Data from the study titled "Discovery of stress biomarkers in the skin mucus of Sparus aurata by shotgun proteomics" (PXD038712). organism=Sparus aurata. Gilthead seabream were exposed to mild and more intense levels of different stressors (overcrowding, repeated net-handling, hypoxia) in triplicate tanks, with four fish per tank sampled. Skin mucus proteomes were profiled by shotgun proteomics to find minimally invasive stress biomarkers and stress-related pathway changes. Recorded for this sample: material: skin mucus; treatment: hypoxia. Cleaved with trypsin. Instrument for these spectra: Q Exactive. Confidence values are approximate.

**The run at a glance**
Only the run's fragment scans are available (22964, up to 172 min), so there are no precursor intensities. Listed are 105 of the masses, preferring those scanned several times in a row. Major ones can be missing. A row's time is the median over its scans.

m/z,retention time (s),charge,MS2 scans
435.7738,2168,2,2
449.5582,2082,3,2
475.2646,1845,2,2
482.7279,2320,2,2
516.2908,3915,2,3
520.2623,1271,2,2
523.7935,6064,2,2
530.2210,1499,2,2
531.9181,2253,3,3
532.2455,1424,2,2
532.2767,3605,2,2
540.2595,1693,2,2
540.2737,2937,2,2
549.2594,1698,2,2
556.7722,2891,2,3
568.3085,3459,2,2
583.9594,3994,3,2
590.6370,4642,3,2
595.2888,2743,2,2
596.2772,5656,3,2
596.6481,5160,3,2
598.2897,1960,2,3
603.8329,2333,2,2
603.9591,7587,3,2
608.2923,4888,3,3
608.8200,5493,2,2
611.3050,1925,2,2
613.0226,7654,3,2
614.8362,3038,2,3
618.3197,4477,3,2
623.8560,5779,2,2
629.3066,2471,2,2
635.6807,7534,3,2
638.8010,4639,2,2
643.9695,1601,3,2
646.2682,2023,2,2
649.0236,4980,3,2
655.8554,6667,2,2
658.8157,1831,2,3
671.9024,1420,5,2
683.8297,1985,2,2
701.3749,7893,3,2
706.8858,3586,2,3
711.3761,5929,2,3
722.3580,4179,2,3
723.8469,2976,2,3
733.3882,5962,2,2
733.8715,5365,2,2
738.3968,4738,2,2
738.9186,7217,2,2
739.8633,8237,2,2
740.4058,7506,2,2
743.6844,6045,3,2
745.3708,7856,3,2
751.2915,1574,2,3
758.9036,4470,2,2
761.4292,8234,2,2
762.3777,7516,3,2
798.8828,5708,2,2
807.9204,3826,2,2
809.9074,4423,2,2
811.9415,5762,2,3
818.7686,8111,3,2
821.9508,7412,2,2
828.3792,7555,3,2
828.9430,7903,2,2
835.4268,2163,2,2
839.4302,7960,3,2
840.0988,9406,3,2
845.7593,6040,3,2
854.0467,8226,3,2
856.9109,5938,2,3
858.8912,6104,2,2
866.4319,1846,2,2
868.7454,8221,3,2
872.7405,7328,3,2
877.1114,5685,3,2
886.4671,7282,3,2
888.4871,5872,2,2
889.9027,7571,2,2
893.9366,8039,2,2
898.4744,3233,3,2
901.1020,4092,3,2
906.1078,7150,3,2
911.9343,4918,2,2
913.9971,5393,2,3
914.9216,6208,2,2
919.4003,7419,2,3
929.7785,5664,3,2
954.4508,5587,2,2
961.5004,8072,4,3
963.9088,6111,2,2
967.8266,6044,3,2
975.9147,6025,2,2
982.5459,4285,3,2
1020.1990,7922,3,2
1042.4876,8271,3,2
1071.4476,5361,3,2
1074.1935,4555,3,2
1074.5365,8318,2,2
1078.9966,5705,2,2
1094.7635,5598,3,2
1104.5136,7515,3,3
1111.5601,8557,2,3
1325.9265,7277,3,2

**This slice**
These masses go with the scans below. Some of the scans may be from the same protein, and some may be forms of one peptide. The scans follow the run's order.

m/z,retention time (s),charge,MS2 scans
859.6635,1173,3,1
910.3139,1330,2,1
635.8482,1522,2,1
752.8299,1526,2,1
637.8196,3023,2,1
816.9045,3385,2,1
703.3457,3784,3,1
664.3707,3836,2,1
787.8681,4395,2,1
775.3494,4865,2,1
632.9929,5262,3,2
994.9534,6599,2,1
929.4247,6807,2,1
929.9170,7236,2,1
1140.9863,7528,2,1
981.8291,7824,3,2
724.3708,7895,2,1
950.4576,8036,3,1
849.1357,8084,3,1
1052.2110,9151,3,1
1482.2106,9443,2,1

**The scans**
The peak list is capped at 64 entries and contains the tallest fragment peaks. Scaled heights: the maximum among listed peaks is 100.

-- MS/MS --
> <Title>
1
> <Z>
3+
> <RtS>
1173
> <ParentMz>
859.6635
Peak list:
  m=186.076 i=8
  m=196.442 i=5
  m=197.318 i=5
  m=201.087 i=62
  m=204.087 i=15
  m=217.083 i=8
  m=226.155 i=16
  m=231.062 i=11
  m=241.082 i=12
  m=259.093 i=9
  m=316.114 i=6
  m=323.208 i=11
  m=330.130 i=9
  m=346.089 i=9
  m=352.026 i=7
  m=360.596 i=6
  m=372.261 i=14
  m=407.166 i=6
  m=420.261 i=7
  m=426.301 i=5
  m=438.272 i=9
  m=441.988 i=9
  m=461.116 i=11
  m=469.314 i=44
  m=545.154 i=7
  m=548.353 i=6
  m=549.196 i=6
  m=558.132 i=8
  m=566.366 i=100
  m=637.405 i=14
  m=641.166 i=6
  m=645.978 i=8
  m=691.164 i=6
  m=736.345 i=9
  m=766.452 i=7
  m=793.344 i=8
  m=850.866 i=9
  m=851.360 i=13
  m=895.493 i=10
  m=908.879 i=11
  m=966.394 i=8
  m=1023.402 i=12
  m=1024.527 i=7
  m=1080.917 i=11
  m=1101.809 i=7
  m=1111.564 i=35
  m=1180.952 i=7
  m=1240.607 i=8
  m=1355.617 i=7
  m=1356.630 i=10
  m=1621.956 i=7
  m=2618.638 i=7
Annotated peaks: 372.26 y3, 469.31 y4, 566.37 y5, 637.41 y6, 766.45 y7, 895.49 y8, 1024.53 y9, 1111.56 y10, 1240.61 y11, 793.34 y14^2+, 850.87 y15^2+, 1023.40 y18^2+, 1080.92 y19^2+, 201.09 b2, 330.13 b3, 217.08 internal ES, 226.16 internal PK, 231.06 internal DD, 241.08 internal EE-H2O, 259.09 internal EE, 323.21 internal PPK, 346.09 internal DDD, 420.26 internal PPPK, 461.12 internal DDDD
Match: AEESDDDDDDDDESEEEAPPPKK 99%
Protein: Nucleolin (ncl, A0A671Z3U5)

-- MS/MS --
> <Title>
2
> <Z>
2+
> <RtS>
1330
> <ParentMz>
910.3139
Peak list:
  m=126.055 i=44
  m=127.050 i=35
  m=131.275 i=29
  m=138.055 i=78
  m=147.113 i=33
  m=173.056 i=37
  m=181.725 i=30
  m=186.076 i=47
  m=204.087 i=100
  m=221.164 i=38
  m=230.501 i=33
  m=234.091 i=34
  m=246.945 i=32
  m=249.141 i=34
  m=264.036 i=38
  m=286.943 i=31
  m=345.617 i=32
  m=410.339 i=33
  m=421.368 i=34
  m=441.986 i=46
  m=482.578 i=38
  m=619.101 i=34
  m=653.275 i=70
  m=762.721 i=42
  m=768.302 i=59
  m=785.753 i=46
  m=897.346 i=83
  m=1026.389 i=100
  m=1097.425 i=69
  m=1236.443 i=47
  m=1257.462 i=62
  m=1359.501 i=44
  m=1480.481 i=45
Annotated peaks: 147.11 y1, 653.28 y5, 768.30 y6, 897.35 y7, 1026.39 y8, 1097.43 y9, 1257.46 y10, 173.06 b2
Match: GDEC(+57.02)TC(+57.02)AEEDC(+57.02)SMQK 99%
Protein: Complement C3-like (LOC115582857, A0A671YR33)

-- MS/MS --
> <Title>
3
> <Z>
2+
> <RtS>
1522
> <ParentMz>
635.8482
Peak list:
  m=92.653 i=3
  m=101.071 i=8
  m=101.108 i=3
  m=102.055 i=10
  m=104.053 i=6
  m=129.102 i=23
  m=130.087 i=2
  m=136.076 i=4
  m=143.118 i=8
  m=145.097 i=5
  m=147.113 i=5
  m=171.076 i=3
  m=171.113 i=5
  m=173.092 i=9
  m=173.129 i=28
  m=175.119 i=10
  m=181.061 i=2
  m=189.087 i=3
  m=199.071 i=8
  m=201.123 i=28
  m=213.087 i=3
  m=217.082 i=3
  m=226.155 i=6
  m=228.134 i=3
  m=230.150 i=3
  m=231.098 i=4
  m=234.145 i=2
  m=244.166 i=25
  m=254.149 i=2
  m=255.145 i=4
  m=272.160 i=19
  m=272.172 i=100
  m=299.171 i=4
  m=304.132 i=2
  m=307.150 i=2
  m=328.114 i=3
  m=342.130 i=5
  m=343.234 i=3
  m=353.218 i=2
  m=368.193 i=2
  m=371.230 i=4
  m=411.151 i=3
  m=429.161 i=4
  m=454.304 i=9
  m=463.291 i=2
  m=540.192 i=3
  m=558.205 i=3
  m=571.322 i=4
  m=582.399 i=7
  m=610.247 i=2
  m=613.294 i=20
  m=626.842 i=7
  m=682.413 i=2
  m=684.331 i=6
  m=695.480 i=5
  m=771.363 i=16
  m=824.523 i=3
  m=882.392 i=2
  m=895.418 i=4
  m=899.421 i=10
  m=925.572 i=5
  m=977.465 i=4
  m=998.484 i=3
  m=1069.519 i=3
Annotated peaks: 147.11 y1, 244.17 y2, 454.30 y4, 582.40 y5, 695.48 y6, 824.52 y7, 925.57 y8, 463.29 y8^2+, 571.32 y10^2+, 217.08 b2, 129.10 y1-H2O, 130.09 y1-NH3, 226.16 y2-H2O, 199.07 b2-H2O, 328.11 b3-H2O, 429.16 b4-H2O, 558.21 b5-H2O, 102.06 a1, 189.09 a2, 626.84 prec-H2O^2+, 101.11 Imm-K
Match: ESETELKPLPK 99%
Protein: Alanine--tRNA ligase (AARS, A0A671VHR4)
Likely co-fragmented peptide: TVAVQSAPEDPR (2+, m/z 635.32): 175.12 y1, 201.12 b2, 272.16 b3, 272.17 y2, 371.23 b4, 613.29 y5, 684.33 y6, 771.36 y7, 899.42 y8, 998.48 b10

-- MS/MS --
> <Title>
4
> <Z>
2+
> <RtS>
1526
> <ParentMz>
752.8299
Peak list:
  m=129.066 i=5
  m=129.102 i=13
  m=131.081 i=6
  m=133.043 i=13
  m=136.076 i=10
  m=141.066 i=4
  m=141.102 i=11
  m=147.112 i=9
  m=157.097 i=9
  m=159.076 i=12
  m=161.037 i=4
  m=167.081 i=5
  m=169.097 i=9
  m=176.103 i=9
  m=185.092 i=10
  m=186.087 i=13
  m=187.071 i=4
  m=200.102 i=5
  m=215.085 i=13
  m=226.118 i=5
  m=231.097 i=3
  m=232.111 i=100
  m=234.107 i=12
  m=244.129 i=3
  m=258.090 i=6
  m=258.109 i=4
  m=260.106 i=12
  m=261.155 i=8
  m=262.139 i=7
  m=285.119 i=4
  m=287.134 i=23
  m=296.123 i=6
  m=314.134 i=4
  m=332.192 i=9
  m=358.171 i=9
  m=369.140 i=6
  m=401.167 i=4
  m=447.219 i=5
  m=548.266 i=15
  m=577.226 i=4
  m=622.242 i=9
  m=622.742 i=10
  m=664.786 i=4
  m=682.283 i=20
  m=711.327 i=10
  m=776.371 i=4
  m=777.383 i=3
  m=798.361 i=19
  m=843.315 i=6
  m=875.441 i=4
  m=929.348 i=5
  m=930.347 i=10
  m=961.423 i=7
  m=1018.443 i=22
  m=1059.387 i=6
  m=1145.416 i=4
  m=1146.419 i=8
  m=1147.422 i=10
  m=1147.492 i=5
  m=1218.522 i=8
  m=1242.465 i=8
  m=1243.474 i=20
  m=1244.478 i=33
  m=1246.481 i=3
Annotated peaks: 147.11 y1, 261.16 y2, 332.19 y3, 447.22 y4, 548.27 y5, 711.33 y6, 798.36 y7, 961.42 y8, 1018.44 y9, 1147.49 y10, 1218.52 y11, 159.08 b2, 287.13 b3, 358.17 b4, 129.10 y1-H2O, 244.13 y2-NH3, 664.79 y12-H2O^2+, 141.07 b2-H2O, 131.08 a2, 258.11 internal AEG, 136.08 Imm-Y
Match: TGQAEGYSYTDANK 99%
Protein: Cytochrome c, somatic (CYCS, A0A2D1CH23)
Likely co-fragmented peptide: C(+57.02)VPSESC(+57.02)PC(+57.02)YDK (2+, m/z 751.29): 260.11 b2, 262.14 y2, 682.28 y5, 929.35 y7, 1145.42 y9, 1242.47 y10

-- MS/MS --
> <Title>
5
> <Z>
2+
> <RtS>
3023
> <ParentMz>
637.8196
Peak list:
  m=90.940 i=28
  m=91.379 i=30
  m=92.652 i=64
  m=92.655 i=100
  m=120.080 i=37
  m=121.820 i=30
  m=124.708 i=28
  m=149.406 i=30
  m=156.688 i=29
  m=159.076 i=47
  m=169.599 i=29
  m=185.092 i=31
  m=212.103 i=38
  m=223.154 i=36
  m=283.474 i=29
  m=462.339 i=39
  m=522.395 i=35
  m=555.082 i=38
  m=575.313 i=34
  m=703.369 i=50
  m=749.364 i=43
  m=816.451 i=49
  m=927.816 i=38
Annotated peaks: 575.31 y5, 703.37 y6, 816.45 y7, 159.08 b2, 212.10 b3-H2O
Match: TGANDLQTLADR 90%
Protein: 3'(2'),5'-bisphosphate nucleotidase 1 (BPNT1, A0A671XM87)

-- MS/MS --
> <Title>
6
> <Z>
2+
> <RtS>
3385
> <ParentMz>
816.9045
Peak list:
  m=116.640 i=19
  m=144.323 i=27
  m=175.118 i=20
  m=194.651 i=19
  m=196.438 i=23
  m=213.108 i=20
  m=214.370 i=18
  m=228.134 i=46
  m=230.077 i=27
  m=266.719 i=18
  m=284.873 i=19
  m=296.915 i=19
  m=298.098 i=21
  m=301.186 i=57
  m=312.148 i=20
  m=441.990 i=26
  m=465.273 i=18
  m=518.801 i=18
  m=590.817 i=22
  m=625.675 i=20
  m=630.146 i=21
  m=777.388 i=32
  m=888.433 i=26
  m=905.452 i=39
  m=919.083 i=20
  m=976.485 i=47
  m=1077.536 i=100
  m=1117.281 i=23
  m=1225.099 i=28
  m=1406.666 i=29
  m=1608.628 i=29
Annotated peaks: 175.12 y1, 777.39 y6, 905.45 y7, 976.49 y8, 1077.54 y9, 228.13 b2, 888.43 y7-NH3
Match: VQNDVTAQMTEIQR 90%
Protein: Protein GOLM2 (GOLM2, A0A671V602)

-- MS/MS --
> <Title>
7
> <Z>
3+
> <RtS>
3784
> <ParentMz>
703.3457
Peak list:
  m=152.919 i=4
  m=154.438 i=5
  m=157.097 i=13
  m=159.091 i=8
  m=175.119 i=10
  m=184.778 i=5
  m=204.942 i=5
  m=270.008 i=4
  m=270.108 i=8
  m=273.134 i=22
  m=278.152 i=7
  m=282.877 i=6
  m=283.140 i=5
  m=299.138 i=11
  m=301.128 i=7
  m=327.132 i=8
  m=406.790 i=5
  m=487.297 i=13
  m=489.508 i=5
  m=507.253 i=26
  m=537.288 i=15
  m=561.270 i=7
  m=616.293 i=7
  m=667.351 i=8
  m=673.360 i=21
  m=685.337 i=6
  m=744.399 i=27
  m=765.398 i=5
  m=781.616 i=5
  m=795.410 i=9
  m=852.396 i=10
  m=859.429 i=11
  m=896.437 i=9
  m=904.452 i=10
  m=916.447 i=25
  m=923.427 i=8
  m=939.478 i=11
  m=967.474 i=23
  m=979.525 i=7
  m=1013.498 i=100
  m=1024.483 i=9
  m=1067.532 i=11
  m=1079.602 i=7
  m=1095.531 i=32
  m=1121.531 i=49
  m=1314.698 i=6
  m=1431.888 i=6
Annotated peaks: 175.12 y1, 487.30 y4, 673.36 y6, 744.40 y7, 859.43 y8, 916.45 y9, 1013.50 y10, 507.25 y10^2+, 904.45 y17^2+, 301.13 b2, 685.34 b5, 896.44 b7, 967.47 b8, 1095.53 b9, 273.13 a2, 939.48 a8, 1067.53 a9, 270.11 internal PGD, 283.14 internal PNA, 159.09 Imm-W
Match: NWLRDPNAQPGDAGEQAIR 99%
Protein: Vinculin (VCL, A0A671YIS2)

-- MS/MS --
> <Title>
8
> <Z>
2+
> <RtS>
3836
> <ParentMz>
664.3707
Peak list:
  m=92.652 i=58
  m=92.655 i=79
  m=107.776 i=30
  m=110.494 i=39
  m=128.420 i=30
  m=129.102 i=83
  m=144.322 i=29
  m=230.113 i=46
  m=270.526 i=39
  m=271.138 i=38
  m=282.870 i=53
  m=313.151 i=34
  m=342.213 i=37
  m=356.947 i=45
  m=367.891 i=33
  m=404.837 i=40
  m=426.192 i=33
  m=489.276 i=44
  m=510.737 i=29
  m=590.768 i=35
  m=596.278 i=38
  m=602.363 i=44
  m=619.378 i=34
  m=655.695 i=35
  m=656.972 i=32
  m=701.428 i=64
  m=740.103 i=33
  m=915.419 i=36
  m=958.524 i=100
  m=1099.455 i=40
Annotated peaks: 489.28 y4, 602.36 y5, 701.43 y6, 958.52 y8, 271.14 b4, 342.21 y6-H2O^2+, 129.10 a2
Match: GVGGVQEVIINSR 90%
Protein: Complement C3-like (LOC115582857, A0A671YR33)

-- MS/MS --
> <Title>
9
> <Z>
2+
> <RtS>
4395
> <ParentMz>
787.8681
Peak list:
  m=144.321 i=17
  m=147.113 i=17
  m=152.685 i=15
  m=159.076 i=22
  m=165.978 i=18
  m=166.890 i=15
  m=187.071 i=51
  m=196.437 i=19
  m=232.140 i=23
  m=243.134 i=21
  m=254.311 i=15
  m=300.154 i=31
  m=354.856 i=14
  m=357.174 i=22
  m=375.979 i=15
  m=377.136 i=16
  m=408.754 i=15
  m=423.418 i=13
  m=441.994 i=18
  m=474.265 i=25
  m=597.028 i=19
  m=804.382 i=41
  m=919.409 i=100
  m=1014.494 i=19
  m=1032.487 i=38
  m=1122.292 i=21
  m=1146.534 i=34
Annotated peaks: 232.14 y2, 474.27 y4, 804.38 y7, 919.41 y8, 1032.49 y9, 1146.53 y10, 187.07 b2, 300.15 b3, 159.08 a2, 243.13 internal LE, 357.17 internal LEN
Match: DALENLN(+0.98)NTDIEGR 98%
Protein: Nucleolin (ncl, A0A671Z3U5)

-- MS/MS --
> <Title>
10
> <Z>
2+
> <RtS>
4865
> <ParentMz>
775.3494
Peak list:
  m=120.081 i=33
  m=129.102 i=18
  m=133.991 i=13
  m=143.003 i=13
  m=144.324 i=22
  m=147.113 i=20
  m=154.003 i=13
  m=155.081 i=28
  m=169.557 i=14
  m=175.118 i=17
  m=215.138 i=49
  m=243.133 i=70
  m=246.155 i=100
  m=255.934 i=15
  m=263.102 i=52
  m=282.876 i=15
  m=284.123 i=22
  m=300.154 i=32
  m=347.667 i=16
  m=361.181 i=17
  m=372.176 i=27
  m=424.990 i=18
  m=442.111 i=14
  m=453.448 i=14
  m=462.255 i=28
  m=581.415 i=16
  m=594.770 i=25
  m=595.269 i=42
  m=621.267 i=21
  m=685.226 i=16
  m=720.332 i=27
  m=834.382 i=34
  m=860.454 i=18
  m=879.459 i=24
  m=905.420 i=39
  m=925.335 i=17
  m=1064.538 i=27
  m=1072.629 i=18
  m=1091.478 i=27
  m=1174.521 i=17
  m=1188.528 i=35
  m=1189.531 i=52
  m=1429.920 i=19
Annotated peaks: 175.12 y1, 246.16 y2, 361.18 y3, 621.27 y5, 720.33 y6, 834.38 y7, 905.42 y8, 1091.48 y10, 1188.53 y11, 594.77 y11^2+, 263.10 b2, 1189.53 b11, 155.08 internal PG, 284.12 internal PGE, 120.08 Imm-F
Match: FDVPGEANVEMDAR 99%
Protein: IQ motif containing GTPase activating protein 1 (IQGAP1, A0A671W1W4)

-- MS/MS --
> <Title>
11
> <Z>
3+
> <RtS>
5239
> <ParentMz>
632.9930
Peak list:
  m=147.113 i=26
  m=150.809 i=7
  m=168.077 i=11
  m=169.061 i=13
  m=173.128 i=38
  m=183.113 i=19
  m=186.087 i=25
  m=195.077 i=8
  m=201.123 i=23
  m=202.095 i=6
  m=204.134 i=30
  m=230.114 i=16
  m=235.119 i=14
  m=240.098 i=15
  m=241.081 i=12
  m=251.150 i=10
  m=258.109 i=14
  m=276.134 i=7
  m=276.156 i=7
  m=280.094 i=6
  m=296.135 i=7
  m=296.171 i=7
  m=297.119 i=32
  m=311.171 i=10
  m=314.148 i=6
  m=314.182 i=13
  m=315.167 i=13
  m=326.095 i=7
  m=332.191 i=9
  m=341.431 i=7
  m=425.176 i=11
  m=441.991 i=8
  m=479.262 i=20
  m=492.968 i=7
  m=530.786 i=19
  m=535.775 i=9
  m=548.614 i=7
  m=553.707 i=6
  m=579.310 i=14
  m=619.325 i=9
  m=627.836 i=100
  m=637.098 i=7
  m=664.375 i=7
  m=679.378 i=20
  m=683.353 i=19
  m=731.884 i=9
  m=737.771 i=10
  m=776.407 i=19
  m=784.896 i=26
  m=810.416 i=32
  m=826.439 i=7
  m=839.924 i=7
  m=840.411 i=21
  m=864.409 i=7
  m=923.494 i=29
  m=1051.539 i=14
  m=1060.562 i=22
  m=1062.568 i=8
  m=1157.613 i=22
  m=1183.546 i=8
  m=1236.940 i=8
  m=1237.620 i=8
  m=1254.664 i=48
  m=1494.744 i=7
Annotated peaks: 147.11 y1, 204.13 y2, 332.19 y3, 479.26 y4, 679.38 y6, 810.42 y7, 923.49 y8, 1060.56 y9, 530.79 y9^2+, 1157.61 y10, 579.31 y10^2+, 1254.66 y11, 627.84 y11^2+, 784.90 y14^2+, 201.12 b2, 314.18 y3-H2O, 315.17 y3-NH3, 619.33 y11-NH3^2+, 683.35 y12-H2O^2+, 1494.74 y13-NH3, 839.92 y15-H2O^2+, 840.41 y15-NH3^2+, 183.11 b2-H2O, 311.17 b3-H2O, 173.13 a2, 186.09 internal QG, 230.11 internal TQ, 235.12 internal PH, 240.10 internal QE-H2O, 251.15 internal HL, 258.11 internal QE, 276.13 internal FQ, 314.15 internal QGQ
Match: VTQGQEPPHLMSLFQGK 99%
Protein: Scinderin like b (scinlb, A0A671XSP4)

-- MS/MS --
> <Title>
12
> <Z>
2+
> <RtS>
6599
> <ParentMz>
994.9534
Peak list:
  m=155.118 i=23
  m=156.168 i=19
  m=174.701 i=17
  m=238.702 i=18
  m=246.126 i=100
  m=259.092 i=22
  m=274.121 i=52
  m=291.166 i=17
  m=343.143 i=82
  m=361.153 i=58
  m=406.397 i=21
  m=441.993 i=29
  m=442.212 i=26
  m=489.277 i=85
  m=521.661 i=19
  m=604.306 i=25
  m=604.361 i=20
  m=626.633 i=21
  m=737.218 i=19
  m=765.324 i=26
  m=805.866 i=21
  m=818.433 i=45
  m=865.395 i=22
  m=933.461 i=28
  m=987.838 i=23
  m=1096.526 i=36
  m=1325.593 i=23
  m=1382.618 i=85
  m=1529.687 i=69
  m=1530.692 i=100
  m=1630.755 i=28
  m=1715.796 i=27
Annotated peaks: 489.28 y5, 604.31 y6, 818.43 y8, 933.46 y9, 1096.53 y10, 1325.59 y12, 1382.62 y13, 1529.69 y14, 1715.80 y16, 274.12 b2, 361.15 b3, 343.14 b3-H2O, 442.21 b4-H2O, 246.13 a2, 1530.69 y14 isotope
Match: C(+57.02)LSVFGNDYDTLDGTGVR 99%
Protein: UDP-glucose 4-epimerase (GALE, A0A671YU19)

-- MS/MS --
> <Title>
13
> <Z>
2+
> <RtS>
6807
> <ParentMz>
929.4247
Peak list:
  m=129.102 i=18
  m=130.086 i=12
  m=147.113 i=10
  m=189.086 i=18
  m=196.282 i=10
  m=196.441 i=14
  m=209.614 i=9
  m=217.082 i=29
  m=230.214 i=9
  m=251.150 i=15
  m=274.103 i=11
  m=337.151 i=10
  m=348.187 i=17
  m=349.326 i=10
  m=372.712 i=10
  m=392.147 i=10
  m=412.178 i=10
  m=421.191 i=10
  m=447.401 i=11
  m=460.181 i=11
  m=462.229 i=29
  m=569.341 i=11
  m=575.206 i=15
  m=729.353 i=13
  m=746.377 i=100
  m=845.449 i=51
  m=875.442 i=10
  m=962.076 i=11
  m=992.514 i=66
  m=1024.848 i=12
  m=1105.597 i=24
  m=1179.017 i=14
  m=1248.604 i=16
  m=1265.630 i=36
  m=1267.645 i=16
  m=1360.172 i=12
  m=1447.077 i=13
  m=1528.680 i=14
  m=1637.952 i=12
Annotated peaks: 147.11 y1, 348.19 y3, 462.23 y4, 746.38 y7, 845.45 y8, 992.51 y9, 1105.60 y10, 1265.63 y11, 217.08 b2, 274.10 b3, 129.10 y1-H2O, 130.09 y1-NH3, 729.35 y7-NH3, 1248.60 y11-NH3, 575.21 b6-H2O, 189.09 a2, 421.19 internal FC(+57.02)L
Match: SEGDGFC(+57.02)LFVGNLNSNK 99%
Protein: Nucleolin (ncl, A0A671Z3U5)

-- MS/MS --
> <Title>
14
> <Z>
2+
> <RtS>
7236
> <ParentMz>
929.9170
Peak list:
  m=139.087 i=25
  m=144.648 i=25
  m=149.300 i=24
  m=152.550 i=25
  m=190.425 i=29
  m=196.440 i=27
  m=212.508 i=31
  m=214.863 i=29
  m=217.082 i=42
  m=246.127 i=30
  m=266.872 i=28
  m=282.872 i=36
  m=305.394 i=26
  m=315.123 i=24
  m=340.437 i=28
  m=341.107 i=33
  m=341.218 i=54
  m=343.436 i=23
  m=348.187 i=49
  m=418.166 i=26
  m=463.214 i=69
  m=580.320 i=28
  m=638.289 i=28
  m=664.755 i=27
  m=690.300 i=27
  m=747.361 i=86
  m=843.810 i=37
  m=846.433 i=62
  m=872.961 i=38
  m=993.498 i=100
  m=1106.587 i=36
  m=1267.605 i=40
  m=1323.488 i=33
Compared with scan 13, the neutral mass is about 0.98 Da heavier. The peaks in common include that scan's b2 and y3. Shifted by that mass: scan 13's y4 to 463.21, y7 to 747.36, y8 to 846.43, y9 to 993.50, y10 to 1106.59.
Annotated peaks: 348.19 y3, 463.21 y4, 747.36 y7, 846.43 y8, 993.50 y9, 1106.59 y10, 217.08 b2
Match: SEGDGFC(+57.02)LFVGNLN(+0.98)SNK 85%
Protein: Nucleolin (ncl, A0A671Z3U5)

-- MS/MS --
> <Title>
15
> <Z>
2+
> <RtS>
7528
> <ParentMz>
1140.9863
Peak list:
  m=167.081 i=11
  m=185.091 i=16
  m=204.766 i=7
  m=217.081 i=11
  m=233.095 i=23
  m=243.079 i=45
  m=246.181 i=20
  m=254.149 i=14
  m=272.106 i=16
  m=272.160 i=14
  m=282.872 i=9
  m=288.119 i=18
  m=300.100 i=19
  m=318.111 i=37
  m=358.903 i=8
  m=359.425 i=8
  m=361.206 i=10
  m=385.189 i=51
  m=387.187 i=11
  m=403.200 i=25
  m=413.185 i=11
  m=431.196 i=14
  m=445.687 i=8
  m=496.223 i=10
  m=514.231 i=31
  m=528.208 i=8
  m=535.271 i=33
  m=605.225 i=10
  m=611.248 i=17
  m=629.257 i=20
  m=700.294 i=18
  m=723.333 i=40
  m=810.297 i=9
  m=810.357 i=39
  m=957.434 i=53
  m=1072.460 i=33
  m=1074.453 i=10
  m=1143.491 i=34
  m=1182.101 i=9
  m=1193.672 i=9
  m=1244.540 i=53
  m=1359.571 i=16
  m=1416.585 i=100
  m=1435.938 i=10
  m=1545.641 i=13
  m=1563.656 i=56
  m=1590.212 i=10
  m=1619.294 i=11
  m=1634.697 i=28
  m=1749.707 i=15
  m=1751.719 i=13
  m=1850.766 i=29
Annotated peaks: 246.18 y2, 361.21 y3, 535.27 y5, 723.33 y7, 810.36 y8, 957.43 y9, 1072.46 y10, 1143.49 y11, 1244.54 y12, 1359.57 y13, 1416.59 y14, 1563.66 y15, 1634.70 y16, 1749.71 y17, 1850.77 y18, 318.11 b3, 431.20 b4, 1545.64 y15-H2O, 243.08 b2-H2O, 300.10 b3-H2O, 413.19 b4-H2O, 514.23 b5-H2O, 629.26 b6-H2O, 700.29 b7-H2O, 233.10 a2, 403.20 a4, 217.08 internal TD, 254.15 internal GIT-H2O, 272.16 internal GIT, 288.12 internal TDA, 387.19 internal GITD
Match: EMGITDAFGDTADFSGMSSDVK 75%

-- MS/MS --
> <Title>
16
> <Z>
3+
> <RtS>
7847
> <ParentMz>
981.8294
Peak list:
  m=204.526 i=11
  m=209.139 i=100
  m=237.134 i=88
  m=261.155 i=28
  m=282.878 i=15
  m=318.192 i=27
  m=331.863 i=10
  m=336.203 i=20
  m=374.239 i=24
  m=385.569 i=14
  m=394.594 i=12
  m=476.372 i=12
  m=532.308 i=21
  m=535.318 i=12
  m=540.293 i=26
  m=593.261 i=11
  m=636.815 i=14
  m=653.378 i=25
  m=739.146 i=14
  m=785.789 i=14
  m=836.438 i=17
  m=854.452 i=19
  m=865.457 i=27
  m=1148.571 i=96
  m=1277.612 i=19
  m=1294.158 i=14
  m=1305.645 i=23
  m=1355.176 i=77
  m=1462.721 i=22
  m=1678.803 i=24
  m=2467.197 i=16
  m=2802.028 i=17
Annotated peaks: 261.16 y3, 374.24 y4, 532.31 y6, 865.46 y8, 1148.57 y11, 1277.61 y12, 1462.72 y14, 1678.80 y16, 237.13 b2, 336.20 b3, 540.29 b5, 653.38 b6, 854.45 b9, 318.19 b3-H2O, 836.44 b9-H2O, 209.14 a2
Match: HVVGFLGGSPSQVSEGKEPADFWSALGGK 90%
Protein: Scinderin like b (scinlb, A0A671XSP4)

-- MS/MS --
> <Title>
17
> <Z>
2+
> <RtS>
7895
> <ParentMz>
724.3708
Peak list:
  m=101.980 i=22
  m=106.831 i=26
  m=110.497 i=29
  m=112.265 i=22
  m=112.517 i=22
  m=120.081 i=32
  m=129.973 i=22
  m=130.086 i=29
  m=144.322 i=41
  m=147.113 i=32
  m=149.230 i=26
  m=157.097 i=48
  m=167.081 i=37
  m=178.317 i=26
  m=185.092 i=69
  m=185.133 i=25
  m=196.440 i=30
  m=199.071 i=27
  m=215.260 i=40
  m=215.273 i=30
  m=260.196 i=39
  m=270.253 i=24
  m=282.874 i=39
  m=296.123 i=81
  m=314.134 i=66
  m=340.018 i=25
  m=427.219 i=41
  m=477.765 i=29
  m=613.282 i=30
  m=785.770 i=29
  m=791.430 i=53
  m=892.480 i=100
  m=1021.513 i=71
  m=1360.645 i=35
Annotated peaks: 147.11 y1, 260.20 y2, 791.43 y7, 892.48 y8, 1021.51 y9, 185.09 b2, 314.13 b3, 427.22 b4, 130.09 y1-NH3, 167.08 b2-H2O, 296.12 b3-H2O, 157.10 a2
Match: PSELETAMESLIK 99%
Protein: S100 calcium binding protein A10a (LOC115578378, A0A671UNN3)

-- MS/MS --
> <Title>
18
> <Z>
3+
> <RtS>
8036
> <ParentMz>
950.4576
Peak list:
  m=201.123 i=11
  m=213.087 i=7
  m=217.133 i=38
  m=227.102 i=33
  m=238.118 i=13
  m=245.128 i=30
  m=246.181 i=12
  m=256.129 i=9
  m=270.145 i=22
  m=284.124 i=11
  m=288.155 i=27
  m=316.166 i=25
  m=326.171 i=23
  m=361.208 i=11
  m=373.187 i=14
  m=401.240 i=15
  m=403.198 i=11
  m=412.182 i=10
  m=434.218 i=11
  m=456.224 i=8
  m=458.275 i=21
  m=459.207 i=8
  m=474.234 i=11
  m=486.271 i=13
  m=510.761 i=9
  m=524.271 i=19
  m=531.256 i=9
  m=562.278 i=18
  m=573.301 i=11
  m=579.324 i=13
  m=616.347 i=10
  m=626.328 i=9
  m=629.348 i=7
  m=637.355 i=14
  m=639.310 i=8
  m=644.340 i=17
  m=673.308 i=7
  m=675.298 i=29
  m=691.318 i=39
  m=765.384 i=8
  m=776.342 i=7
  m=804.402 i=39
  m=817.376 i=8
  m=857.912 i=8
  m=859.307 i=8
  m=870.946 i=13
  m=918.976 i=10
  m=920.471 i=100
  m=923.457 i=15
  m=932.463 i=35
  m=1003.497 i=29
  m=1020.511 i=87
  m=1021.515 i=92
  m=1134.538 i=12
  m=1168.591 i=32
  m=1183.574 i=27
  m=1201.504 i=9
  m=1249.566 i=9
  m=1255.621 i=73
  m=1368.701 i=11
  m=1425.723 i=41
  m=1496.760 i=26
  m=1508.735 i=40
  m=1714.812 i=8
Annotated peaks: 579.32 y4, 765.38 y6, 923.46 y8, 1020.51 y9, 510.76 y9^2+, 1183.57 y10, 1508.74 y13, 201.12 b2, 459.21 b4, 817.38 b7, 1021.52 y9 isotope
Match: TVEELMNPDAQLPEVYPSAADLYQR 90%
Protein: IQ motif containing GTPase activating protein 1 (IQGAP1, A0A671W1W4)
Likely co-fragmented peptide: SSILLDVKPWDDETDMAQLEQC(+57.02)VR (3+, m/z 950.12): 288.16 b3, 401.24 b4, 434.22 y3, 562.28 y4, 629.35 b6, 691.32 y5, 804.40 y6, 932.46 y7, 1003.50 y8, 1134.54 y9, 1249.57 y10, 1714.81 b15

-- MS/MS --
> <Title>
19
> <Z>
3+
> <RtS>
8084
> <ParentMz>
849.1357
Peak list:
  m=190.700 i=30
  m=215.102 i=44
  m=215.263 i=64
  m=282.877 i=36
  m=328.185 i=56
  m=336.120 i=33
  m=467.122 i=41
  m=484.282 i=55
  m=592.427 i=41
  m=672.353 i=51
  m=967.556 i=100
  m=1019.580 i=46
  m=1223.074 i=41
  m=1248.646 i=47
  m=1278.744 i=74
Annotated peaks: 967.56 y9, 484.28 y9^2+, 1278.74 y12, 215.10 b2, 328.19 b3, 1248.65 b13-H2O
Match: DVLLSDGPSPAITPITPPTSVITPR with an M+1 precursor 60%
Protein: Sorting nexin-2 (SNX2, A0A671UT52), if the peptide is right

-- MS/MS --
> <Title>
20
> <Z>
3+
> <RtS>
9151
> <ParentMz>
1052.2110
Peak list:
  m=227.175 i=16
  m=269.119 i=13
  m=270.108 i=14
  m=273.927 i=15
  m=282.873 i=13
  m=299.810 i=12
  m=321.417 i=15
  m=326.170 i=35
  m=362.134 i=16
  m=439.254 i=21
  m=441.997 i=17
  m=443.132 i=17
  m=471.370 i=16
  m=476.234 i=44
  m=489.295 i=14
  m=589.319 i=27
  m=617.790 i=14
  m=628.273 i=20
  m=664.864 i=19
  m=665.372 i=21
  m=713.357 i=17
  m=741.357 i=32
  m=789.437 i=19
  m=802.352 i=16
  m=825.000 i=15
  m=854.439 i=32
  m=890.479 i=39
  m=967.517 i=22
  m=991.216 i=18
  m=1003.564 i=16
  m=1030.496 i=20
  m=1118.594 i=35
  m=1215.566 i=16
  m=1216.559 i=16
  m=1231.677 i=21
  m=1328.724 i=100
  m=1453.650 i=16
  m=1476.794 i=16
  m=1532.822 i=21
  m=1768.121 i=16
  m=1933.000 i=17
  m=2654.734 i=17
Annotated peaks: 476.23 y4, 589.32 y5, 789.44 y7, 890.48 y8, 1003.56 y9, 1118.59 y10, 1231.68 y11, 1328.72 y12, 664.86 y12^2+, 1532.82 y14, 227.18 b2, 854.44 b8, 967.52 b9, 270.11 internal PGD, 326.17 internal PLD, 439.25 internal PLDL, 628.27 internal PGDTAW, 665.37 y12^2+ isotope
Match: IIPGDTAWLLYDTYGFPLDLTSLIAEEK 90%
Protein: Alanine--tRNA ligase (AARS, A0A671VHR4)

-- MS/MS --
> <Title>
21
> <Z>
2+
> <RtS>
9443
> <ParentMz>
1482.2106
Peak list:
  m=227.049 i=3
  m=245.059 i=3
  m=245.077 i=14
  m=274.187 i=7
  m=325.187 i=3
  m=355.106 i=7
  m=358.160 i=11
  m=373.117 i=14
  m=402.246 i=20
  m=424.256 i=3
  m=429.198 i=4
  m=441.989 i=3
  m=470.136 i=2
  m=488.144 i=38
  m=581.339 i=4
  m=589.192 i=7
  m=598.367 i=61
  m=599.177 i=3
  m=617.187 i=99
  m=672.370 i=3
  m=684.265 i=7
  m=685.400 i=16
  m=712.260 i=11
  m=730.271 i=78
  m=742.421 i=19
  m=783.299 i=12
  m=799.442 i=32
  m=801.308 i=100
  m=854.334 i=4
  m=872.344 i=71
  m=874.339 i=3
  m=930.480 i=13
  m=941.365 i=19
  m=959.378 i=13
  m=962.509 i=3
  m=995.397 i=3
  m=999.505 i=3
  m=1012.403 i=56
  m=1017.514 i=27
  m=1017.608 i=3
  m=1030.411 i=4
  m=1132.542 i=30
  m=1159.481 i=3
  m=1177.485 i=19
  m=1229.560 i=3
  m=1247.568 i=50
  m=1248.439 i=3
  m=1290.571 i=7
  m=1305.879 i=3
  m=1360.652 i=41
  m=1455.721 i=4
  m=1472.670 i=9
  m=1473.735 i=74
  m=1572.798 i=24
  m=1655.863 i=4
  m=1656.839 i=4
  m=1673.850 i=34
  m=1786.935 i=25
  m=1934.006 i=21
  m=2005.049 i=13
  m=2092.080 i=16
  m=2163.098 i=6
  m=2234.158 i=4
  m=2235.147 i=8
Annotated peaks: 274.19 y2, 402.25 y3, 598.37 y5, 685.40 y6, 742.42 y7, 799.44 y8, 930.48 y9, 1017.51 y10, 1132.54 y11, 1247.57 y12, 1360.65 y13, 1473.74 y14, 1572.80 y15, 1673.85 y16, 1786.94 y17, 1934.01 y18, 2005.05 y19, 2092.08 y20, 2163.10 y21, 2234.16 y22, 245.06 b2, 373.12 b3, 488.14 b4, 617.19 b5, 730.27 b6, 801.31 b7, 872.34 b8, 959.38 b9, 1030.41 b10, 1177.49 b11, 1290.57 b12, 581.34 y5-NH3, 999.51 y10-H2O, 1229.56 y12-H2O, 1455.72 y14-H2O, 1656.84 y16-NH3, 227.05 b2-H2O, 355.11 b3-H2O, 470.14 b4-H2O, 599.18 b5-H2O, 712.26 b6-H2O, 783.30 b7-H2O, 854.33 b8-H2O, 941.37 b9-H2O, 1012.40 b10-H2O, 1159.48 b11-H2O, 1472.67 b14-H2O, 589.19 a5, 245.08 internal DE, 325.19 internal PVQ, 358.16 internal DEL, 424.26 internal PVQV, 429.20 internal DELA, 2235.15 y22 isotope
Match: C(+39.99)TQDELAASAFLTVLLDDSMGGSPVQVR 75%
Protein: Scinderin like b (scinlb, A0A671XSP4), if the peptide is right

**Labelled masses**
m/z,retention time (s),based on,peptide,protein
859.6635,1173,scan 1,AEESDDDDDDDDESEEEAPPPKK,ncl
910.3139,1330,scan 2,GDEC(+57.02)TC(+57.02)AEEDC(+57.02)SMQK,Complement C3-like (A0A671YR33)
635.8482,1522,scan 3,ESETELKPLPK,AARS
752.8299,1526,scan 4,TGQAEGYSYTDANK,CYCS
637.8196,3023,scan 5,TGANDLQTLADR,BPNT1
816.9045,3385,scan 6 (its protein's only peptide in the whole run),VQNDVTAQMTEIQR,GOLM2 (rests on one peptide)
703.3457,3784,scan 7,NWLRDPNAQPGDAGEQAIR,VCL
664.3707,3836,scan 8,GVGGVQEVIINSR,Complement C3-like (A0A671YR33)
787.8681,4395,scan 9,DALENLN(+0.98)NTDIEGR,ncl
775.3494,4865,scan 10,FDVPGEANVEMDAR,IQGAP1
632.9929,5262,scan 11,VTQGQEPPHLMSLFQGK,scinlb
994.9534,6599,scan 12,C(+57.02)LSVFGNDYDTLDGTGVR,GALE
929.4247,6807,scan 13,SEGDGFC(+57.02)LFVGNLNSNK,ncl
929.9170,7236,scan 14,SEGDGFC(+57.02)LFVGNLN(+0.98)SNK,ncl
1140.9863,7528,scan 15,EMGITDAFGDTADFSGMSSDVK (uncertain),-
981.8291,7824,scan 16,HVVGFLGGSPSQVSEGKEPADFWSALGGK,scinlb
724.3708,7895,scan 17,PSELETAMESLIK,S100 calcium binding protein A10a (A0A671UNN3)
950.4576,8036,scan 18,TVEELMNPDAQLPEVYPSAADLYQR,IQGAP1
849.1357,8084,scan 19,DVLLSDGPSPAITPITPPTSVITPR with an M+1 precursor (uncertain),"SNX2, if the peptide is right"
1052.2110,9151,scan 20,IIPGDTAWLLYDTYGFPLDLTSLIAEEK,AARS
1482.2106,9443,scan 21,C(+39.99)TQDELAASAFLTVLLDDSMGGSPVQVR (uncertain),"scinlb, if the peptide is right"

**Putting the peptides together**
- Scans 1, 9, 13 and 14: 3 peptides of Nucleolin (ncl, A0A671Z3U5). These scans cover residues 106-128, 263-279 and 499-512 of its 694 residues.
- Scans 2 and 8: 2 peptides of Complement C3-like (LOC115582857, A0A671YR33). These scans cover residues 944-956 and 1492-1506 of its 1654 residues.
- Scans 3 and 20: 2 peptides of Alanine--tRNA ligase (AARS, A0A671VHR4). These scans cover residues 233-243 and 413-440 of its 974 residues.
- Scans 10 and 18: 2 peptides of IQ motif containing GTPase activating protein 1 (IQGAP1, A0A671W1W4). These scans cover residues 404-428 and 1366-1379 of its 1653 residues.
- Scans 11 and 16: 2 peptides of Scinderin like b (scinlb, A0A671XSP4). These scans cover residues 481-497 and 575-603 of its 731 residues. Scan 21 may belong here too.